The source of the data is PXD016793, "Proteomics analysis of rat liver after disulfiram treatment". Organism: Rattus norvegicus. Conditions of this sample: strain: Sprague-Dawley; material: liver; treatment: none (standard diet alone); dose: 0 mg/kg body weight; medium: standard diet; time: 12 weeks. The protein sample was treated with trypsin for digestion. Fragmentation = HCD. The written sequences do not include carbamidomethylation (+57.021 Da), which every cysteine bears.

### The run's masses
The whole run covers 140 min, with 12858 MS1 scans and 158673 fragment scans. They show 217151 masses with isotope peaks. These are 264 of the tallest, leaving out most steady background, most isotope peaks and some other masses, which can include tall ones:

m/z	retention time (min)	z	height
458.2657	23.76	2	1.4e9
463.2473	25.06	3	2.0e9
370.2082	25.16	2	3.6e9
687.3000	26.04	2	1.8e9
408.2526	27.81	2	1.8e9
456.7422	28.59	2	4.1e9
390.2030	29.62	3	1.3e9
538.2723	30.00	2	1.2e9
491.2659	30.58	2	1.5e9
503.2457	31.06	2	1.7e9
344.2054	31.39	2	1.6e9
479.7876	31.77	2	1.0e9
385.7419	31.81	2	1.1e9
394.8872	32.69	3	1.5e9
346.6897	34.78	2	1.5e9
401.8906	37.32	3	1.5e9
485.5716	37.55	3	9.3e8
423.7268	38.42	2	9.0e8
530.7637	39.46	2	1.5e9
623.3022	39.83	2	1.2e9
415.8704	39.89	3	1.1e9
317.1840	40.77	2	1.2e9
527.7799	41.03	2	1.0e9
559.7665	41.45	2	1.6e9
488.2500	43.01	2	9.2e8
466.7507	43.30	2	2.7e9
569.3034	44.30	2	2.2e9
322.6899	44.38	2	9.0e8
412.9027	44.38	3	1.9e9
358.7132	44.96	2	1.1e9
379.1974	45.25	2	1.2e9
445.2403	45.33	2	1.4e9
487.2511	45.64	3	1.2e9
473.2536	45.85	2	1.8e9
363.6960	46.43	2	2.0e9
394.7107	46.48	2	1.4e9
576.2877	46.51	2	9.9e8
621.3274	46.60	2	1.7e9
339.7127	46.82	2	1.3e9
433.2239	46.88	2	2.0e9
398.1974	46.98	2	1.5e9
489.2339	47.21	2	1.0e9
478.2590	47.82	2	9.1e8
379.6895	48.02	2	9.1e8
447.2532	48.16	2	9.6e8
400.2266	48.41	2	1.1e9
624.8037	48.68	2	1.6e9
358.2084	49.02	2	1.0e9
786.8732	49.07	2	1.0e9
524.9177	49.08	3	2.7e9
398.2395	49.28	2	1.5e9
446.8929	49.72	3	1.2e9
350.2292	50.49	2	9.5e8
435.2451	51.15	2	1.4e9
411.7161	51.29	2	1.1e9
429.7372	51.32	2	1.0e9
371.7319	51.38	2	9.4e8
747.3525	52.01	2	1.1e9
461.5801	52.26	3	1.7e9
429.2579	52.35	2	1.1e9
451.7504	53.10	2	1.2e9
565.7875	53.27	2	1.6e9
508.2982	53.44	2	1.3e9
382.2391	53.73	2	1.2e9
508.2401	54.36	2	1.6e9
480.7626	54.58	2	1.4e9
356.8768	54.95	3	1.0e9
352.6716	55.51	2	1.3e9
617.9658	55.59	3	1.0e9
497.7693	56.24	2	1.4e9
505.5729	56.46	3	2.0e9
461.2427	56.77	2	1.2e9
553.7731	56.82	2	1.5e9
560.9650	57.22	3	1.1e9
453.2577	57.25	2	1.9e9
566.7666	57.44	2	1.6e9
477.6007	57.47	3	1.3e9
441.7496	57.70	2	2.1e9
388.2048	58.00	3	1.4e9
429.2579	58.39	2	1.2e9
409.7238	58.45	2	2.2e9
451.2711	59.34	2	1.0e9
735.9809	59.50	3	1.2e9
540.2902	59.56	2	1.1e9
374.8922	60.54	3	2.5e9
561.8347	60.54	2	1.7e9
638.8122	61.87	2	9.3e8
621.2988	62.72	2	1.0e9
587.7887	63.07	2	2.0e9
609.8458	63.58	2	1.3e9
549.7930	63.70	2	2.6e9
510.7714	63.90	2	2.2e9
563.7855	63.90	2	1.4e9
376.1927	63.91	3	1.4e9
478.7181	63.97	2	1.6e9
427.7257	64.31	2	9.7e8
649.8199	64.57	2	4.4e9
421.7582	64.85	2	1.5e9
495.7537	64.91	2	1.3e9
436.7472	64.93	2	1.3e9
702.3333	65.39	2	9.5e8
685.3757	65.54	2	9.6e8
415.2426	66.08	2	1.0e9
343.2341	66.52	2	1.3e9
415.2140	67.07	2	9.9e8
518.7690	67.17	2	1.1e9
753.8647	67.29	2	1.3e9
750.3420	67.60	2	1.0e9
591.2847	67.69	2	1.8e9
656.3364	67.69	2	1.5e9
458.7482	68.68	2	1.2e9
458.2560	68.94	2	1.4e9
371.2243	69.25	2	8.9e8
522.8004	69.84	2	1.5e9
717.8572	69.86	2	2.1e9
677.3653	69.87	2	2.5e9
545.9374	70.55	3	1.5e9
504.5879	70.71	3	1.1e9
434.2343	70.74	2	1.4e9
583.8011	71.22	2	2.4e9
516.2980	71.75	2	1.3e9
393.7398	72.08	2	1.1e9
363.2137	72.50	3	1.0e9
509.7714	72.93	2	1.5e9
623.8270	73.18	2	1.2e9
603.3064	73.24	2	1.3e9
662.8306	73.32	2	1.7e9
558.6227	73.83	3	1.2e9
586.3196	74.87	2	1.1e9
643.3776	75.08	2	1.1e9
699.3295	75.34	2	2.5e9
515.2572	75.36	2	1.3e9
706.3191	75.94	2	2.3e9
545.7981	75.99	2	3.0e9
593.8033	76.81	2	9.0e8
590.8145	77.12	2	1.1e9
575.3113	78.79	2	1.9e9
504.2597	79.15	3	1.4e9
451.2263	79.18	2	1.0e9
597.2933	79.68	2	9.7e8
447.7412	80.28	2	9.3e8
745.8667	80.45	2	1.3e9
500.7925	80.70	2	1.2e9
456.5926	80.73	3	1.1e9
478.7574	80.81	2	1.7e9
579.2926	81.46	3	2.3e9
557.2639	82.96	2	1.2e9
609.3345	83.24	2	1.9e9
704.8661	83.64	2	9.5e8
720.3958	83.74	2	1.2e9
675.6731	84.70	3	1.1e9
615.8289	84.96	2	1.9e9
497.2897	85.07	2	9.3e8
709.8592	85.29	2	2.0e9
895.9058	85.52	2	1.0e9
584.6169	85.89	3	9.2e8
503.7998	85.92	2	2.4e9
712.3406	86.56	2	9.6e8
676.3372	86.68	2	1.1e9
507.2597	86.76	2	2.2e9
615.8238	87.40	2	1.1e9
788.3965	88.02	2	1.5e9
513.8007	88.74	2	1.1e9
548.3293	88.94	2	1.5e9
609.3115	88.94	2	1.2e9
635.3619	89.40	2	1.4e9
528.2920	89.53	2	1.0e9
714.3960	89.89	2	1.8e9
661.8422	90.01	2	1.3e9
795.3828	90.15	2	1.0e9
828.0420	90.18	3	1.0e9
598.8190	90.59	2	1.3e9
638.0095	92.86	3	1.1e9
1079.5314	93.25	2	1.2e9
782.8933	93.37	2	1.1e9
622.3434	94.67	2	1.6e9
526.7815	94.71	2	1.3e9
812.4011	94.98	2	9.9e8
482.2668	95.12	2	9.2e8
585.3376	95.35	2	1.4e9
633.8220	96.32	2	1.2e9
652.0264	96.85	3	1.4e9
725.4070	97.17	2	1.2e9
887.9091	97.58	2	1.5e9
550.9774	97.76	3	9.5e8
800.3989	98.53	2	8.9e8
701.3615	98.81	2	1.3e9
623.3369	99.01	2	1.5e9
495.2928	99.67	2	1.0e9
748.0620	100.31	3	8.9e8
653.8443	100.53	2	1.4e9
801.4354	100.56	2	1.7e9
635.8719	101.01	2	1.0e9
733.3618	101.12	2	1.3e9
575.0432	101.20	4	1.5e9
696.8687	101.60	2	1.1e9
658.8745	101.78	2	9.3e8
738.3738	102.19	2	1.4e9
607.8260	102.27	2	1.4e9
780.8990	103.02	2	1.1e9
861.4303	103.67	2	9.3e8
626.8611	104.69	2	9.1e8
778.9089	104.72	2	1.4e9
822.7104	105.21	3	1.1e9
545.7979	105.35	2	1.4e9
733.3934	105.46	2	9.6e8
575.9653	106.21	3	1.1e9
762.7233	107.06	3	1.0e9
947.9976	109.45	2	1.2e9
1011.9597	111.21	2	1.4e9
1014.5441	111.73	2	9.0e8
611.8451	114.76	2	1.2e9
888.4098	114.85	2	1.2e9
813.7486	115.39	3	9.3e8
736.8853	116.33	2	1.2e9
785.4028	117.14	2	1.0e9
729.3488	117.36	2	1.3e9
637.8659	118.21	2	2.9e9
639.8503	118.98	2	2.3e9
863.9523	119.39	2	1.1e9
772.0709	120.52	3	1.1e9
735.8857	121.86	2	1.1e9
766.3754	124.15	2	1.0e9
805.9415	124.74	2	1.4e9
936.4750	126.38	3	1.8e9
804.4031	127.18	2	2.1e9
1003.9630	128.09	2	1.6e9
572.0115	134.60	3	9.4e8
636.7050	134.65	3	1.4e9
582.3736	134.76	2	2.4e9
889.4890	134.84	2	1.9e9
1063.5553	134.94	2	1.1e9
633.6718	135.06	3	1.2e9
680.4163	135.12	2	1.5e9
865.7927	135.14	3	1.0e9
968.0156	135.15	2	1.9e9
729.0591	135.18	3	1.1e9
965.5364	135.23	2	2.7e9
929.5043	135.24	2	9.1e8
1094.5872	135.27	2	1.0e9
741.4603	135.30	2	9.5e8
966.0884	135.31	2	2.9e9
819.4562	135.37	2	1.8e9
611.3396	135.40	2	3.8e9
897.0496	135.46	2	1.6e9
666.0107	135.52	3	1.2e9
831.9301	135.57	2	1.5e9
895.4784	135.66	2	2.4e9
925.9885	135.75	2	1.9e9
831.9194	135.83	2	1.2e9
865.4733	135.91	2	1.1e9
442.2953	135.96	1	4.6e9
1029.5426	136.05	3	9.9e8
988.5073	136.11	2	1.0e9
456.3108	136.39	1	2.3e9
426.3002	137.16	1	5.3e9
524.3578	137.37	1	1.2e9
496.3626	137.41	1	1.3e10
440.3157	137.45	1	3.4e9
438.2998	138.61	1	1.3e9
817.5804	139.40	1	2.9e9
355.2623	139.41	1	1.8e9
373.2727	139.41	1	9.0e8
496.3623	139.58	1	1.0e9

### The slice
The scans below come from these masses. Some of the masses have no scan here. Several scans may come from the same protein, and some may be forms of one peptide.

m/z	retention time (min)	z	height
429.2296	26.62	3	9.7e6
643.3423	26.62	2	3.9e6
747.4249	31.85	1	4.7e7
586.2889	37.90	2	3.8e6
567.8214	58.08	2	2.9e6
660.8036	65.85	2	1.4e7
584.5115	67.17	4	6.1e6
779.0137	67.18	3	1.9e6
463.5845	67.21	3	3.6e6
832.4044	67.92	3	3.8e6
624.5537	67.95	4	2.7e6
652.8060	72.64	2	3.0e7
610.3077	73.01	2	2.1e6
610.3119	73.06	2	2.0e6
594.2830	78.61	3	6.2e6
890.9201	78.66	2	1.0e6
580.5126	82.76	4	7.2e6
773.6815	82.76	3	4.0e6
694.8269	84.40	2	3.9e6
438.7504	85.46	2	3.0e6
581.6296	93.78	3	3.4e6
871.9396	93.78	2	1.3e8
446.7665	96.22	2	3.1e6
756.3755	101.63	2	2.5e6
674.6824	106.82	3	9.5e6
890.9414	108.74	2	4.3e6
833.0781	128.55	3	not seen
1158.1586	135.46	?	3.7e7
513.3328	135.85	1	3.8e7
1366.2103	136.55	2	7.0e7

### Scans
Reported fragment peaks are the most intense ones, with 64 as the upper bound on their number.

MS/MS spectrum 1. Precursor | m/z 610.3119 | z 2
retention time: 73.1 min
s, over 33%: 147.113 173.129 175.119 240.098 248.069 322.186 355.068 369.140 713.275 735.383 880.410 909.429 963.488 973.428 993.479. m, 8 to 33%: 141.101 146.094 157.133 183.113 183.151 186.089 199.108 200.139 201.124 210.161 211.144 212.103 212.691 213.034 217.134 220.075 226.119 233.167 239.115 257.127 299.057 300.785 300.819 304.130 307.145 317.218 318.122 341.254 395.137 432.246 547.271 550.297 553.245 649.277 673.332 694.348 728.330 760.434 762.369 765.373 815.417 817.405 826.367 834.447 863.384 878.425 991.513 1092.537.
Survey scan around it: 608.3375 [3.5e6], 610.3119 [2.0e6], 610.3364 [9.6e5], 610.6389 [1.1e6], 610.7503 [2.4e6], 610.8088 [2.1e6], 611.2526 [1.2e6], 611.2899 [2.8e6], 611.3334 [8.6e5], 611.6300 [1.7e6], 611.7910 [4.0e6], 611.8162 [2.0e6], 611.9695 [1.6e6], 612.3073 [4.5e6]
ID: QQEVGQLDFR - 90%
Protein: Myosin light chain kinase, smooth muscle (Mylk, D3ZFU9)
Labelled peaks:
mz,ion
175.119,y1
239.115,b2-H2O
240.098,b2-NH3
257.127,b2
322.186,y2
369.140,b3-NH3
550.297,y4
735.383,y6
834.447,y7
880.410,b8-H2O
963.488,y8
Probably mixed in: KVINAFDDGLK (2+, m/z 610.34): y1 147.113, y3 317.218, b3 341.254, y4 432.246, y5 547.271, y7 765.373

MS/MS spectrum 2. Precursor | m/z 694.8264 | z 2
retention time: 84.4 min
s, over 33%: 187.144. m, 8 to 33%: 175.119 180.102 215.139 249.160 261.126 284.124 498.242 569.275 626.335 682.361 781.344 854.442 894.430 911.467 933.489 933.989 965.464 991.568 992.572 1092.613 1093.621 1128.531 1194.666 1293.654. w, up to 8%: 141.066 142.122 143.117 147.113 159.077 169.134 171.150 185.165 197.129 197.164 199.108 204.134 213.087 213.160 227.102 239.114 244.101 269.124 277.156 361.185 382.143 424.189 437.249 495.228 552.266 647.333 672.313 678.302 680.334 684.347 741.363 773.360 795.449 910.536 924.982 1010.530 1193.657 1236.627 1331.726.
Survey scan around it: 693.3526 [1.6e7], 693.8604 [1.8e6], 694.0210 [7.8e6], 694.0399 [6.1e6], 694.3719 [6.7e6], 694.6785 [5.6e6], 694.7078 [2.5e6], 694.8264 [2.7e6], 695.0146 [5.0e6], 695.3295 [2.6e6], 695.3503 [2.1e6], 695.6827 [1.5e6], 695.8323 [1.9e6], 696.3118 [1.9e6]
ID: LM[Oxidation]YAIGGDDYVR - 99%
Protein: Prenylcysteine oxidase 1 (Pcyox1, Q99ML5)
Labelled peaks:
mz,ion
175.119,y1
197.129,b2-CH4SO
261.126,b2
424.189,b3
437.249,y3
495.228,b4
781.344,y7
894.430,y8
965.464,y9
1128.531,y10
Probably mixed in: TITGFQTHTTPVLLAHGER (3+, m/z 693.71): b2 215.139, y3 361.185, y4 498.242, y5 569.275, y6 682.361, y7 795.449, y9 991.568, y10 1092.613, y11 1193.657

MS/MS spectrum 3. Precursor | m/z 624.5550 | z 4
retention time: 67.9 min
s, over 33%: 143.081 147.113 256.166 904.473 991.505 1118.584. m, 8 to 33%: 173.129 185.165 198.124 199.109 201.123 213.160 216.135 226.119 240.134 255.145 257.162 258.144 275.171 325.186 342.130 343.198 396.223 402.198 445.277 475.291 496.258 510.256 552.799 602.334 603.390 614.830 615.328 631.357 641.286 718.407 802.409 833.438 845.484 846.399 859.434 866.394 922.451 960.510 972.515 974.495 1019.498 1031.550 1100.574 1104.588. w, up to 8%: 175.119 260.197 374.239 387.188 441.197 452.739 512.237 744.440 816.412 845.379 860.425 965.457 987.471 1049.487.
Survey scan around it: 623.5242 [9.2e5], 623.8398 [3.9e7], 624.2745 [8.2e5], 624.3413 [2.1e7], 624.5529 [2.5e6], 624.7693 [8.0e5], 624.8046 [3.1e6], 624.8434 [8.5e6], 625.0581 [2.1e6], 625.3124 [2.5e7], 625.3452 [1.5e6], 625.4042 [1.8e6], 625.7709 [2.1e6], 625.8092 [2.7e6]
ID: HSLSSEPQVPEDVAPPGSSPHANR - 90%
Protein: Epidermal growth factor receptor kinase substrate 8-like protein 2 (Eps8l2_predicted, A6HXU8)
Labelled peaks:
mz,ion
175.119,y1
510.256,y10 2+
512.237,b5
641.286,b6
866.394,b8
922.451,y9
965.457,b9
1019.498,y10

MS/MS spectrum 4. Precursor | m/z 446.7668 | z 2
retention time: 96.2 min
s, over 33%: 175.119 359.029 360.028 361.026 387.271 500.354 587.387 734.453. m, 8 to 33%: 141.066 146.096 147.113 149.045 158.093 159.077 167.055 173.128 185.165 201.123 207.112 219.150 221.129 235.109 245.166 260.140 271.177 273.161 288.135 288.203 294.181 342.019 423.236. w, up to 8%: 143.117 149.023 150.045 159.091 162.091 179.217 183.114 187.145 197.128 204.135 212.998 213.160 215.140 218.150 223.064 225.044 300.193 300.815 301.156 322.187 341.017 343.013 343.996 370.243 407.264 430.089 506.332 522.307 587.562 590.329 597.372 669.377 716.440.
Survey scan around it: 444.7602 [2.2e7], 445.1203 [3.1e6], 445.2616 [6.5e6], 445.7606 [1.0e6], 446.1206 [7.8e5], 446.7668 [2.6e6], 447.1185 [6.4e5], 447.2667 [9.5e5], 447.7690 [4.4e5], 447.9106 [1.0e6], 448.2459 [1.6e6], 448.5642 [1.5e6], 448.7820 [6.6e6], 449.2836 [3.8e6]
ID: GTFSLVIR - 99%
Protein: Myosin light chain kinase, smooth muscle (Mylk, D3ZFU9)
Labelled peaks:
mz,ion
141.066,b2-H2O
158.093,y1-NH3
159.077,b2
173.128,int. SL-CO
175.119,y1
183.114,int. SL-H2O
185.165,int. LV-CO
201.123,int. SL
207.112,int. FS-CO
213.160,int. LV
235.109,int. FS
271.177,y2-NH3
288.135,b3-H2O
288.203,y2
300.193,int. SLV
370.243,y3-NH3
387.271,y3
500.354,y4
587.387,y5
716.440,y6-H2O
734.453,y6

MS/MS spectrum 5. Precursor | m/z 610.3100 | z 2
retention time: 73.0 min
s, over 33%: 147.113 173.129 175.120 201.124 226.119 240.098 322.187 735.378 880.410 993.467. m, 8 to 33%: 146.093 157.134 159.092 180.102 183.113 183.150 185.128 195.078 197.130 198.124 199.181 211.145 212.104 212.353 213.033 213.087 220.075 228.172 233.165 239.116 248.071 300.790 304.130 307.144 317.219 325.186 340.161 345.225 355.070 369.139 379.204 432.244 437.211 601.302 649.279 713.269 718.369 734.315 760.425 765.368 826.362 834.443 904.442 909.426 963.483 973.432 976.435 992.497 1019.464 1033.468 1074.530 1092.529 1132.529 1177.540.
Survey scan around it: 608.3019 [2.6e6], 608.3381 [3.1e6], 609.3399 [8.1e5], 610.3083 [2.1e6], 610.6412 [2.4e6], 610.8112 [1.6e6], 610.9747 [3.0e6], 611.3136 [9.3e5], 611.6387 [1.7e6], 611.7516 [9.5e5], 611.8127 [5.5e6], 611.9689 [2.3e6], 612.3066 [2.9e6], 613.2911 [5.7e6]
Same precursor as scan 1 and at about the same time. Recurring here: scan 1's y1, y2, y6, y7 and y8.
ID: QQEVGQLDFR - 99%
Protein: Myosin light chain kinase, smooth muscle (Mylk, D3ZFU9)
Labelled peaks:
mz,ion
175.120,y1
239.116,b2-H2O
240.098,b2-NH3
322.187,y2
369.139,b3-NH3
437.211,y3
601.302,p-H2O 2+
735.378,y6
834.443,y7
880.410,b8-H2O
963.483,y8
1074.530,y9-NH3

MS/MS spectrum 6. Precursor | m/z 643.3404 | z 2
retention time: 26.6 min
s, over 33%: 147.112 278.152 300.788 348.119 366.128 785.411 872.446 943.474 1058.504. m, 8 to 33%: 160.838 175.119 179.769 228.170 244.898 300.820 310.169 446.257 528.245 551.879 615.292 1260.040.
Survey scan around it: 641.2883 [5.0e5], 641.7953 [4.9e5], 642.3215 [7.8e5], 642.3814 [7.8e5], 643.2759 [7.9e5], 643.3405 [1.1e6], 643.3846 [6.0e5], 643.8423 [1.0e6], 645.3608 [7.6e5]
ID: VKDASPNQVAEK - 99%
Protein: ER membrane protein complex subunit 8 (Emc8, Q5FVL2)
Labelled peaks:
mz,ion
147.112,y1
228.170,b2
446.257,y4
785.411,y7
872.446,y8
943.474,y9
1058.504,y10

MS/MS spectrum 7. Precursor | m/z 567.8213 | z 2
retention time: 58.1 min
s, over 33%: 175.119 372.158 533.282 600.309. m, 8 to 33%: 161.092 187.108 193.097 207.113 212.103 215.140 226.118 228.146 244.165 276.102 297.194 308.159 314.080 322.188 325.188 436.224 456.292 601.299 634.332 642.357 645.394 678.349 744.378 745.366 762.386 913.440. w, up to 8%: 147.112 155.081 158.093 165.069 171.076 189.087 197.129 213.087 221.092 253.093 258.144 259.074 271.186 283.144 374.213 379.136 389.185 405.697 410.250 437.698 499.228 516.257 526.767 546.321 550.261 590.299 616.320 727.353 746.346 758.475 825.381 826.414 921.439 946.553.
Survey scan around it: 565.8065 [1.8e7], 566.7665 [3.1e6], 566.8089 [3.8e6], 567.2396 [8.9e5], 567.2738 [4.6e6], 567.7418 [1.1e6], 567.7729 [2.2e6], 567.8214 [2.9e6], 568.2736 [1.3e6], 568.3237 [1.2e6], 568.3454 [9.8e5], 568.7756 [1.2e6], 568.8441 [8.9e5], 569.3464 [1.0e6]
ID: TSSTIVLQASK - 90%
Protein: Myosin light chain kinase, smooth muscle (Mylk, D3ZFU9)
Labelled peaks:
mz,ion
147.112,y1
161.092,a2
171.076,b2-H2O
189.087,b2
546.321,y5
645.394,y6
758.475,y7
946.553,y9

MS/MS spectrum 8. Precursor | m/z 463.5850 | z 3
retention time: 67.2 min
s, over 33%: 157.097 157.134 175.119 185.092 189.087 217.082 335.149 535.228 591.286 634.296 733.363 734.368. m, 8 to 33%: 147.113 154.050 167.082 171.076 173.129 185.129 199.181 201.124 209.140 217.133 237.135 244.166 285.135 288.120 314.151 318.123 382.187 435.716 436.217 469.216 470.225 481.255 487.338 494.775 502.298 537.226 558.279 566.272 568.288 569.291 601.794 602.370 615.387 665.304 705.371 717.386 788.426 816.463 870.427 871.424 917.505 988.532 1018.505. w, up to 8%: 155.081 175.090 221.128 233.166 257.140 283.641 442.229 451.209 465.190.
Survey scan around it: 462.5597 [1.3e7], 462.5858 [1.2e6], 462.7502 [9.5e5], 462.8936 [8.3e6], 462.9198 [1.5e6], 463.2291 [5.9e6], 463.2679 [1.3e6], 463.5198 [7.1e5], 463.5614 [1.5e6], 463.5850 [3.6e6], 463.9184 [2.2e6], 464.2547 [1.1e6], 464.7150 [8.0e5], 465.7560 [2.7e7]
ID: SEAIATVDDAIRK - 99%
Protein: Epidermal growth factor receptor kinase substrate 8-like protein 2 (Eps8l2_predicted, A6HXU8)
Labelled peaks:
mz,ion
147.113,y1
189.087,a2
217.082,b2
244.166,y4 2+
288.120,b3
487.338,y4
494.775,y9 2+
602.370,y5
717.386,y6
816.463,y7
917.505,y8
988.532,y9
Probably mixed in: SPSPFHVVAECR (3+, m/z 462.56): y1 175.119, b2 185.092, y2 335.149, y4 535.228, y5 634.296, y6 733.363, y7 870.427

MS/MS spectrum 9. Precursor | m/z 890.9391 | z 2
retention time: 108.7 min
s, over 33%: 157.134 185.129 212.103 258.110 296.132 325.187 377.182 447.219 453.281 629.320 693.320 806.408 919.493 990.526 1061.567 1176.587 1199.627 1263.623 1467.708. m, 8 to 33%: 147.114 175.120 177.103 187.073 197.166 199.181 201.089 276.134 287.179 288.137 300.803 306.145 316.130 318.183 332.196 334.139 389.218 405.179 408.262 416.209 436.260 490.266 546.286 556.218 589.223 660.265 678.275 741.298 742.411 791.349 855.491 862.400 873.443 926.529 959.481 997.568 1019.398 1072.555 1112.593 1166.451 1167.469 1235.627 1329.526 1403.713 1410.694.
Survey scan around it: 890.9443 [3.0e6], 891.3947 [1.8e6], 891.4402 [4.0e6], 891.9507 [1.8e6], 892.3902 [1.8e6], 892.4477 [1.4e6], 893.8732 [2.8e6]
ID: IAEGFSDAALIM[Oxidation]VDNAK - 90%
Protein: ER membrane protein complex subunit 8 (Emc8, Q5FVL2)
Labelled peaks:
mz,ion
147.114,y1
157.134,a2
185.129,b2
187.073,int. EG
201.089,int. AE
258.110,int. AEG
316.130,int. EGF-H2O
332.196,y3
334.139,int. EGF
405.179,int. AEGF
447.219,y4
546.286,y5
629.320,y6-CH4SO
693.320,y6
742.411,y7-CH4SO
791.349,b8
806.408,y7
855.491,y8-CH4SO
862.400,b9
919.493,y8
926.529,y9-CH4SO
990.526,y9
997.568,y10-CH4SO
1061.567,y10
1112.593,y11-CH4SO
1176.587,y11
1199.627,y12-CH4SO
1263.623,y12
1403.713,y14-CH4SO
1410.694,y13
1467.708,y14

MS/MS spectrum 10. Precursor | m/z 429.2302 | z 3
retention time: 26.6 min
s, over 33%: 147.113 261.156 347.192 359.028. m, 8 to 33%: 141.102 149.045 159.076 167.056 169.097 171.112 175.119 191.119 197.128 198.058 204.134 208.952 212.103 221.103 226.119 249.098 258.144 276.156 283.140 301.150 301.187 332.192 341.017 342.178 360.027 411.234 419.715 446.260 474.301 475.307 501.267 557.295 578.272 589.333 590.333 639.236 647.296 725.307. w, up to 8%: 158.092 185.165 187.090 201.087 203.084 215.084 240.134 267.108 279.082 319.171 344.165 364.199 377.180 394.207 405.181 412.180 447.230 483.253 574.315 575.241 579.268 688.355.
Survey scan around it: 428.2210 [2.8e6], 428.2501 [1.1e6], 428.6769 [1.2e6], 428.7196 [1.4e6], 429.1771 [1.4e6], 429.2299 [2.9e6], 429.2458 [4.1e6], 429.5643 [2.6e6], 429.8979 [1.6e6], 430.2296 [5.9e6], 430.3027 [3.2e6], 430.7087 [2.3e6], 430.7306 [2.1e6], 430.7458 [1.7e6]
ID: VKDASPNQVAEK - 99%
Protein: ER membrane protein complex subunit 8 (Emc8, Q5FVL2)
Labelled peaks:
mz,ion
147.113,y1
258.144,y2-H2O
276.156,y2
347.192,y3
446.260,y4
483.253,b5-H2O
501.267,b5
557.295,y5-NH3
574.315,y5
Probably mixed in: MM[Oxidation]MQSGR (2+, m/z 428.68): y1 175.119, b2 279.082, y3 319.171, y4 447.230, y5 578.272, y6 725.307

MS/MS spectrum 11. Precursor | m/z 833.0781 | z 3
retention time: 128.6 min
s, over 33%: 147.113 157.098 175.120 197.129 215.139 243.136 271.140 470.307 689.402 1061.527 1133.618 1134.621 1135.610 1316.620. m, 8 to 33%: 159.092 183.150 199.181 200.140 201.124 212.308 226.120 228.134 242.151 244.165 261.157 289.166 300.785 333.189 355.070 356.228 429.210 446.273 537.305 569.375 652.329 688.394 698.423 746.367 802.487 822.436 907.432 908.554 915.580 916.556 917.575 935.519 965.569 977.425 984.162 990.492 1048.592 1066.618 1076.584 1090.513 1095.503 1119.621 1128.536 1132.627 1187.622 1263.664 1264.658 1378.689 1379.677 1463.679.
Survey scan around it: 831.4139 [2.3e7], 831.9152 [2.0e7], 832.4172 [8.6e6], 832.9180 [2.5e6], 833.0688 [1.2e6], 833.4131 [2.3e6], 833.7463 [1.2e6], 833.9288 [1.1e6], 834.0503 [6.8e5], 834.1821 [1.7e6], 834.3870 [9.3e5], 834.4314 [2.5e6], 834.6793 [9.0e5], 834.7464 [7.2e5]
ID: not identified

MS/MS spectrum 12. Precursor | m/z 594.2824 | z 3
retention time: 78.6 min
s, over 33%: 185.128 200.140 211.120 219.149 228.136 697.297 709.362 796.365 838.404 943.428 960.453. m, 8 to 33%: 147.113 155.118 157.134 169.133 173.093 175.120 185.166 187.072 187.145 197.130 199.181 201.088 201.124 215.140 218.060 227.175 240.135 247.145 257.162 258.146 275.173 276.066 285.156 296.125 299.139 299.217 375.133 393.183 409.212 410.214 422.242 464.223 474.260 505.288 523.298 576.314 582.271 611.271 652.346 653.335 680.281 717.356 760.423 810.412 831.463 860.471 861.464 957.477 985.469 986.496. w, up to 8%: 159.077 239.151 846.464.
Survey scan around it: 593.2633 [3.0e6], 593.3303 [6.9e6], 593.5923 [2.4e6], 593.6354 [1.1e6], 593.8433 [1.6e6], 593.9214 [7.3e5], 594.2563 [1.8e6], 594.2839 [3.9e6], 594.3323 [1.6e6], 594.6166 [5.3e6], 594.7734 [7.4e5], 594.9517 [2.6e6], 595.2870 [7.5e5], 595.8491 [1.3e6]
ID: ARPPTEGEFVDCFQK - 99%
Protein: Epidermal growth factor receptor kinase substrate 8-like protein 2 (Eps8l2_predicted, A6HXU8)
Labelled peaks:
mz,ion
147.113,y1
159.077,int. EG-CO
187.072,int. EG
211.120,b2-NH3
219.149,int. FV-CO
247.145,int. FV
257.162,y2-H2O
258.146,y2-NH3
275.173,y2
276.066,int. DC
375.133,int. VDC
422.242,y3
505.288,b5-H2O
523.298,b5
582.271,y4
611.271,int. PPTEGE
652.346,b6
697.297,y5
709.362,b7
796.365,y6
810.412,a8
838.404,b8
943.428,y7
957.477,a9
985.469,b9

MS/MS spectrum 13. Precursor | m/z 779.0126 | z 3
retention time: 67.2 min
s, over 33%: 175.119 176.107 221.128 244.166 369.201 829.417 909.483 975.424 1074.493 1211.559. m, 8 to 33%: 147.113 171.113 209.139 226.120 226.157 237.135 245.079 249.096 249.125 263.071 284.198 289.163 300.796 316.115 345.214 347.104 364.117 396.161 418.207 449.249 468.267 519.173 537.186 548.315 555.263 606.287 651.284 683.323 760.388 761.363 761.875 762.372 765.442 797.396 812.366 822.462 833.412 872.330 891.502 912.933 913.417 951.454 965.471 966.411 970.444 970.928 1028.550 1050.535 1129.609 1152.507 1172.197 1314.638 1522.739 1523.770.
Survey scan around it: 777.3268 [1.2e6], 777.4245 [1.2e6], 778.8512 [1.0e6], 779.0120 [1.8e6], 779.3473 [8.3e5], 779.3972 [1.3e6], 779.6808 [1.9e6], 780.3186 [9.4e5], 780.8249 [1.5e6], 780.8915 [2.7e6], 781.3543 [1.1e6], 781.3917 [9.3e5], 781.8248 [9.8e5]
ID: FTM[Oxidation]DCAAPTIHVYEQHENR - 99%
Protein: ER membrane protein complex subunit 8 (Emc8, Q5FVL2)
Labelled peaks:
mz,ion
175.119,y1
221.128,a2
249.125,b2
289.163,y2
347.104,int. DCA
364.117,int. TM[Oxidation]D
396.161,b3
418.207,y3
449.249,int. PTIH
555.263,y4
606.287,y9 2+
683.323,y5
761.875,y12 2+
762.372,y12 2+ isotope
797.396,y13 2+
812.366,y6
912.933,y15 2+
970.444,y16 2+
975.424,y7
1074.493,y8
1211.559,y9
1522.739,y12
Probably mixed in: AEDITHNGIVYTPK (2+, m/z 779.40): y1 147.113, y2 244.166, b3 316.115, y3 345.214, y8 891.502, b9 951.454, y9 1028.550, y10 1129.609, b12 1314.638

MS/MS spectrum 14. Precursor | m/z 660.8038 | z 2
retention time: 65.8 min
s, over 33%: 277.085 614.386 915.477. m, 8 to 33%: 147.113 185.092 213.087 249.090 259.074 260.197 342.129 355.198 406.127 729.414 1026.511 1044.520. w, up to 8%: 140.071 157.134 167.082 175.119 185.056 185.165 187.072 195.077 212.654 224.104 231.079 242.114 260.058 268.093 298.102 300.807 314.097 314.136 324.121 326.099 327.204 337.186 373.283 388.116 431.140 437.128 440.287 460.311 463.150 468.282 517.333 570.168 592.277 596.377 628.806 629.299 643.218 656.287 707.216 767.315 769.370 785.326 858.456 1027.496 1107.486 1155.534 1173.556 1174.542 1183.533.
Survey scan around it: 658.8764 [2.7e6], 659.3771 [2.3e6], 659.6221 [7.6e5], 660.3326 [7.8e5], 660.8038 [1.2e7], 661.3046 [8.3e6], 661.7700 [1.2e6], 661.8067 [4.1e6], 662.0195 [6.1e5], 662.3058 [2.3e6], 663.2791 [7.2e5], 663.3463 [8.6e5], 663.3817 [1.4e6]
ID: M[Oxidation]EEGEDPGSLIK - 99%
Protein: Transmembrane protein 205 (Tmem205, A6JNV8)
Labelled peaks:
mz,ion
147.113,y1
187.072,int. EG
213.087,b2-CH4SO
224.104,int. PGS-H2O
242.114,int. PGS
249.090,a2
259.074,b2-H2O
260.197,y2
277.085,b2
342.129,b3-CH4SO
355.198,int. PGSL
373.283,y3
388.116,b3-H2O
406.127,b3
431.140,int. EGED
460.311,y4
463.150,b4
468.282,int. PGSLI
517.333,y5
596.377,y6-H2O
614.386,y6
628.806,p-CH4SO 2+
643.218,b6-CH4SO
707.216,b6
729.414,y7
858.456,y8
915.477,y9
1026.511,y10-H2O
1027.496,y10-NH3
1044.520,y10
1173.556,y11

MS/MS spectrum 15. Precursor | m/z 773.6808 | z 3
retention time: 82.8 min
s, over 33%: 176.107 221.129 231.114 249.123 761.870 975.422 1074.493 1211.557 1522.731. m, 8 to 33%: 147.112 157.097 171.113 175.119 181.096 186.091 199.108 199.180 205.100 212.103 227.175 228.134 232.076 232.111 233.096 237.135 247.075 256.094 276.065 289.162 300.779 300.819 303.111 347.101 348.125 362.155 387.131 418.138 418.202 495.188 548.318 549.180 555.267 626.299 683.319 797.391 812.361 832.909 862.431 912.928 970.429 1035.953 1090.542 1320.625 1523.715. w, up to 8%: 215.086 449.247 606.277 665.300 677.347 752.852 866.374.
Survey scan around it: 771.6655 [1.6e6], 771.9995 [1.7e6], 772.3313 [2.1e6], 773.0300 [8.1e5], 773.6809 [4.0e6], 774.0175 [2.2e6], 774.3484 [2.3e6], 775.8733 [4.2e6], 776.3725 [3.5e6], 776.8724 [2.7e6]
Relative to scan 13, this peptide measures about 16.00 Da lighter. Recurring here: scan 13's y8, y9, y9 2+, y12, y12 2+, y13 2+, y15 2+ and y16 2+.
ID: FTMDCAAPTIHVYEQHENR - 99%
Protein: ER membrane protein complex subunit 8 (Emc8, Q5FVL2)
Labelled peaks:
mz,ion
171.113,int. PT-CO
175.119,y1
181.096,int. PT-H2O
199.108,int. PT
205.100,int. TM-CO
221.129,a2
231.114,b2-H2O
232.076,int. CA
233.096,int. TM
237.135,int. HV
247.075,int. MD
249.123,b2
276.065,int. DC
289.162,y2
303.111,int. CAA
347.101,int. DCA
362.155,b3-H2O
418.138,int. DCAA
418.202,y3
449.247,int. PTIH
495.188,b4
548.318,int. PTIHV
555.267,y4
606.277,y9 2+
665.300,y5-H2O
683.319,y5
761.870,y12 2+
797.391,y13 2+
812.361,y6
832.909,y14 2+
912.928,y15 2+
970.429,y16 2+
975.422,y7
1035.953,y17 2+
1074.493,y8
1211.557,y9
1522.731,y12

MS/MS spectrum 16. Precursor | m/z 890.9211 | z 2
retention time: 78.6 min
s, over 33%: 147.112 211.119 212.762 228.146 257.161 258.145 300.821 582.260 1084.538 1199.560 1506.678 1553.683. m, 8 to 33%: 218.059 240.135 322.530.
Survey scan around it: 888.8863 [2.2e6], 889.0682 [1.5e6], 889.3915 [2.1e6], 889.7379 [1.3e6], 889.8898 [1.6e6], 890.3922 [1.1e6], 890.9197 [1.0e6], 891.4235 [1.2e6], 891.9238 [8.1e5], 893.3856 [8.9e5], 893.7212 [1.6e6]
ID: ARPPTEGEFVDCFQK - 90%
Protein: Epidermal growth factor receptor kinase substrate 8-like protein 2 (Eps8l2_predicted, A6HXU8)
Labelled peaks:
mz,ion
147.112,y1
211.119,b2-NH3
228.146,b2
257.161,y2-H2O
258.145,y2-NH3
582.260,y4
1084.538,b10
1199.560,b11
1506.678,b13
1553.683,y13

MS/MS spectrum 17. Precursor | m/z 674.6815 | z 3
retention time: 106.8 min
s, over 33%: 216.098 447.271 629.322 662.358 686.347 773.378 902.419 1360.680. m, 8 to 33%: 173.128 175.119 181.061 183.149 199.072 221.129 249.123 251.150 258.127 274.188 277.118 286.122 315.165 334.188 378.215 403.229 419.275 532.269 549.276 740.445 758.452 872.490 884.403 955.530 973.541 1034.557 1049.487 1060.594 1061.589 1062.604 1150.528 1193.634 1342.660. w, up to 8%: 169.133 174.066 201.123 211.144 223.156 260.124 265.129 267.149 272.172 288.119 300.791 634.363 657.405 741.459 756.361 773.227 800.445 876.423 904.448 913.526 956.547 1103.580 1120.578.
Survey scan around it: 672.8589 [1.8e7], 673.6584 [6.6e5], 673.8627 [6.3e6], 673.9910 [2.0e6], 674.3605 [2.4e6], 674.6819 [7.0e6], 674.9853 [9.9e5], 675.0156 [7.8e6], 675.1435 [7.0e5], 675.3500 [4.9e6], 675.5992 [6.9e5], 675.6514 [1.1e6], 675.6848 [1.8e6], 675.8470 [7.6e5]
ID: SQPVHLPLTFESGPEEVR - 99%
Protein: Epidermal growth factor receptor kinase substrate 8-like protein 2 (Eps8l2_predicted, A6HXU8)
Labelled peaks:
mz,ion
175.119,y1
183.149,int. LP-CO
199.072,b2-NH3
211.144,int. LP
216.098,b2
221.129,int. TF-CO
223.156,int. HL-CO
249.123,int. TF
251.150,int. HL
258.127,y4-NH3 2+
274.188,y2
277.118,int. FE
315.165,y5 2+
334.188,int. PVH
403.229,y3
447.271,int. PVHL
532.269,y4
549.276,b5
629.322,y5
634.363,a6
657.405,int. PVHLPL
662.358,b6
686.347,y6
756.361,y7-NH3
773.378,y7
872.490,b8
884.403,y8-H2O
902.419,y8
955.530,b9-H2O
973.541,b9
1049.487,y9
1103.580,b10-NH3
1150.528,y10
1342.660,y12-H2O
1360.680,y12

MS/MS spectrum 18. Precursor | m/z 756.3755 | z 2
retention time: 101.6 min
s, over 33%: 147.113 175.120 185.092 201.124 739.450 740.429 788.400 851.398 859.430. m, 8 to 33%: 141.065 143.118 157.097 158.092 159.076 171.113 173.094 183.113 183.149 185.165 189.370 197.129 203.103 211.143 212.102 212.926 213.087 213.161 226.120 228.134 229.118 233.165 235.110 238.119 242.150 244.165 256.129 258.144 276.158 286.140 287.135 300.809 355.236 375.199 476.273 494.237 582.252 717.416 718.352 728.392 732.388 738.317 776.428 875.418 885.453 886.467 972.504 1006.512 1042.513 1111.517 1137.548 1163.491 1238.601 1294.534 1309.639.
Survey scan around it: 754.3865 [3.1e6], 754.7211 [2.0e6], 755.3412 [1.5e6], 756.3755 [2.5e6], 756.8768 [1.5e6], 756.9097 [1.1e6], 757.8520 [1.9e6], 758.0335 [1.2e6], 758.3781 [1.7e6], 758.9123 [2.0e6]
ID: TTATMW[Dioxidation]ALQSIEK - 85%
Protein: Transmembrane protein 205 (Tmem205, A6JNV8)
Labelled peaks:
mz,ion
147.113,y1
185.092,b2-H2O
203.103,b2
256.129,b3-H2O
258.144,y2-H2O
276.158,y2
476.273,y4
717.416,y6
1006.512,y8
1137.548,y9
1238.601,y10
1309.639,y11

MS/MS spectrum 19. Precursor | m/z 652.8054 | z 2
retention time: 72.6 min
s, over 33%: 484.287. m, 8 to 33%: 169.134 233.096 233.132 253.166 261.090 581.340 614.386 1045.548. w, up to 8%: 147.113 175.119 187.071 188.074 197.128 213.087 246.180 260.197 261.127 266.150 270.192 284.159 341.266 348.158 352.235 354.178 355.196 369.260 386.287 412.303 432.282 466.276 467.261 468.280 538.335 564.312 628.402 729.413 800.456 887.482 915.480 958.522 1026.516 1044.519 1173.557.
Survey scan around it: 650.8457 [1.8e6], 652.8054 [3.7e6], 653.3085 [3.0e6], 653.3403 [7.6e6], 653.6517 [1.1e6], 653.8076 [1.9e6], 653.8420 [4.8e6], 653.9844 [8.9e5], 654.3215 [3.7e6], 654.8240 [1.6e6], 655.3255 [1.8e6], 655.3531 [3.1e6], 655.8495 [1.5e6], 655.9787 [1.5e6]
Relative to scan 14, the neutral mass is about 16.00 Da lighter. The peaks in common include scan 14's y1, y2, y6, y7, y9, y10 and y11. Moved by the same mass: scan 14's b2 to 261.090.
ID: MEEGEDPGSLIK - 99%
Protein: Transmembrane protein 205 (Tmem205, A6JNV8)
Labelled peaks:
mz,ion
147.113,y1
233.096,a2
260.197,y2
261.090,b2
614.386,y6
729.413,y7
915.480,y9
1026.516,y10-H2O
1044.519,y10
1173.557,y11
Probably mixed in: M[Oxidation]LSASGDPVSVVK (2+, m/z 653.34): y2 246.180, b2 261.127, b3 348.158, y4 432.282, y6 628.402, y9 887.482, y10 958.522, y11 1045.548

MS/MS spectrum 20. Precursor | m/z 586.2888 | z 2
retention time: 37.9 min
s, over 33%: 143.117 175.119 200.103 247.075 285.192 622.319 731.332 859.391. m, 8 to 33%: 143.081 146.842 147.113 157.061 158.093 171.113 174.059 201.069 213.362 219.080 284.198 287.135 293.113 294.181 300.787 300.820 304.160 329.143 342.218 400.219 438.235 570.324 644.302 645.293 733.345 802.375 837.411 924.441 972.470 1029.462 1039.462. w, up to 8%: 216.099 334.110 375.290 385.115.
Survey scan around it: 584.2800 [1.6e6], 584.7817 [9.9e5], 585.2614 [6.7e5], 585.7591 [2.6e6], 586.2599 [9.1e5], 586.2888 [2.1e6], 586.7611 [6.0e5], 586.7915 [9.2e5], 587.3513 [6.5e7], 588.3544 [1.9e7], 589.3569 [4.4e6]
ID: AAGIGASGPGEER - 99%
Protein: Myosin light chain kinase, smooth muscle (Mylk, D3ZFU9)
Labelled peaks:
mz,ion
143.081,b2
158.093,y1-NH3
175.119,y1
200.103,b3
216.099,int. GAS
287.135,y2-NH3
304.160,y2
644.302,y6
731.332,y7
802.375,y8
859.391,y9
972.470,y10
Probably mixed in: MDSSQPSGSFK (2+, m/z 585.76): y1 147.113, b2 247.075, y2 294.181, y4 438.235, y6 622.319, y8 837.411, y9 924.441, y10 1039.462

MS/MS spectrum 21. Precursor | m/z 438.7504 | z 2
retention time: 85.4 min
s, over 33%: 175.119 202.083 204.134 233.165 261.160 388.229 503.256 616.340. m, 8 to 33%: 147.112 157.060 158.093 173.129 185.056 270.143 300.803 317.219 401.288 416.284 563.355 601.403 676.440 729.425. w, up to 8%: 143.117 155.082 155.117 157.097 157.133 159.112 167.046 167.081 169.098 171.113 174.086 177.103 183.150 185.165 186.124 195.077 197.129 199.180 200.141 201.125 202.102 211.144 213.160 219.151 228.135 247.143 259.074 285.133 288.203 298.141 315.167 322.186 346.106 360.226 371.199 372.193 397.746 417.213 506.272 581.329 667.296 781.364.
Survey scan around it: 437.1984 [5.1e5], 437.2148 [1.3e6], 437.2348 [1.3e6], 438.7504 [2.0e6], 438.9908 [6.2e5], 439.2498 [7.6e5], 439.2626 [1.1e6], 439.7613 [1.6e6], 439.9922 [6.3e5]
ID: FLLDGGVR - 99%
Protein: Myosin light chain kinase, smooth muscle (Mylk, D3ZFU9)
Labelled peaks:
mz,ion
157.097,int. GV
158.093,y1-NH3
175.119,y1
233.165,a2
261.160,b2
371.199,y4-NH3
388.229,y4
503.256,y5
616.340,y6
729.425,y7

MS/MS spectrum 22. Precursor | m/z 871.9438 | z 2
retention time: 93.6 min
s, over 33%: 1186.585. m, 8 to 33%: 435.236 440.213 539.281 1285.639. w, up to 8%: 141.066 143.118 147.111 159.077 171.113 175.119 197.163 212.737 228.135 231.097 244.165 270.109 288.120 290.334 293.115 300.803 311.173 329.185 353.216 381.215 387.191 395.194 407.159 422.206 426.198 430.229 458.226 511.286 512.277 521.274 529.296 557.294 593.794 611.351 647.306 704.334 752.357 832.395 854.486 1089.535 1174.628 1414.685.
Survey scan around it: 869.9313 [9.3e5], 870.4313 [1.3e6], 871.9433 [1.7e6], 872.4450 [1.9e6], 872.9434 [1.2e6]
ID: GLGTEVPGSLQGPDPYR - 99%
Protein: Transmembrane protein 205 (Tmem205, A6JNV8)
Labelled peaks:
mz,ion
141.066,int. GT-H2O
143.118,a2
159.077,int. GT
171.113,b2
175.119,y1
228.135,b3
231.097,int. TE
270.109,int. GPD
288.120,int. GTE
311.173,b4-H2O
329.185,b4
387.191,int. GTEV
430.229,a5
435.236,y3
440.213,b5-H2O
458.226,b5
529.296,a6
539.281,b6-H2O
557.294,b6
593.794,y11 2+
704.334,y6
832.395,y7
1089.535,y10
1186.585,y11
1414.685,y13

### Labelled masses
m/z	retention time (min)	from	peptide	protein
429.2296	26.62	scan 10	VKDASPNQVAEK	Emc8
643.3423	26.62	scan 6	VKDASPNQVAEK	Emc8
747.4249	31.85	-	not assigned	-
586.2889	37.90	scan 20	AAGIGASGPGEER	Mylk
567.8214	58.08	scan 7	TSSTIVLQASK	Mylk
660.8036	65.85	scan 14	M[Oxidation]EEGEDPGSLIK	Tmem205
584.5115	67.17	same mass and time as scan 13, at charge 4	FTM[Oxidation]DCAAPTIHVYEQHENR	Emc8
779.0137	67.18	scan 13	FTM[Oxidation]DCAAPTIHVYEQHENR	Emc8
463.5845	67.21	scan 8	SEAIATVDDAIRK	Epidermal growth factor receptor kinase substrate 8-like protein 2 (A6HXU8)
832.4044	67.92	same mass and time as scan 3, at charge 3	HSLSSEPQVPEDVAPPGSSPHANR	Epidermal growth factor receptor kinase substrate 8-like protein 2 (A6HXU8)
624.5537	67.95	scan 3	HSLSSEPQVPEDVAPPGSSPHANR	Epidermal growth factor receptor kinase substrate 8-like protein 2 (A6HXU8)
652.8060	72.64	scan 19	MEEGEDPGSLIK	Tmem205
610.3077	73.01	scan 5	QQEVGQLDFR	Mylk
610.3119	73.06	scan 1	QQEVGQLDFR	Mylk
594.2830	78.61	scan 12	ARPPTEGEFVDCFQK	Epidermal growth factor receptor kinase substrate 8-like protein 2 (A6HXU8)
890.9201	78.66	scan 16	ARPPTEGEFVDCFQK	Epidermal growth factor receptor kinase substrate 8-like protein 2 (A6HXU8)
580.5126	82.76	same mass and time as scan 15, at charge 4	FTMDCAAPTIHVYEQHENR	Emc8
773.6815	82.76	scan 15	FTMDCAAPTIHVYEQHENR	Emc8
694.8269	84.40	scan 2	LM[Oxidation]YAIGGDDYVR	Pcyox1
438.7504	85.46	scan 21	FLLDGGVR	Mylk
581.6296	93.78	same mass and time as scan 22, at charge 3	GLGTEVPGSLQGPDPYR	Tmem205
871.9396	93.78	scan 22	GLGTEVPGSLQGPDPYR	Tmem205
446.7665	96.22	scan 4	GTFSLVIR	Mylk
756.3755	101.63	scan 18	TTATMW[Dioxidation]ALQSIEK	Tmem205
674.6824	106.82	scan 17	SQPVHLPLTFESGPEEVR	Epidermal growth factor receptor kinase substrate 8-like protein 2 (A6HXU8)
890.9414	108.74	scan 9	IAEGFSDAALIM[Oxidation]VDNAK	Emc8
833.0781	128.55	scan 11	not assigned	-
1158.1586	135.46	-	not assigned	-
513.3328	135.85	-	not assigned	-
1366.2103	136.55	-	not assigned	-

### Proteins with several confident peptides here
- Scans 1, 4, 5, 7, 20 and 21: 5 peptides of Myosin light chain kinase, smooth muscle (Mylk, D3ZFU9). These scans cover residues 88-103, 339-349, 356-368 and 885-894 of its 1961 residues.
- Scans 3, 8, 12, 16 and 17: 4 peptides of Epidermal growth factor receptor kinase substrate 8-like protein 2 (Eps8l2_predicted, A6HXU8). These scans cover residues 65-77, 309-323, 479-502 and 634-651 of its 743 residues.
- Scans 6, 9, 10, 13 and 15: 3 peptides of ER membrane protein complex subunit 8 (Emc8, Q5FVL2). These scans cover residues 96-107 and 112-147 of its 207 residues.
- Scans 14, 18, 19 and 22: 3 peptides of Transmembrane protein 205 (Tmem205, A6JNV8). These scans cover residues 1-12, 110-122 and 125-141 of its 189 residues.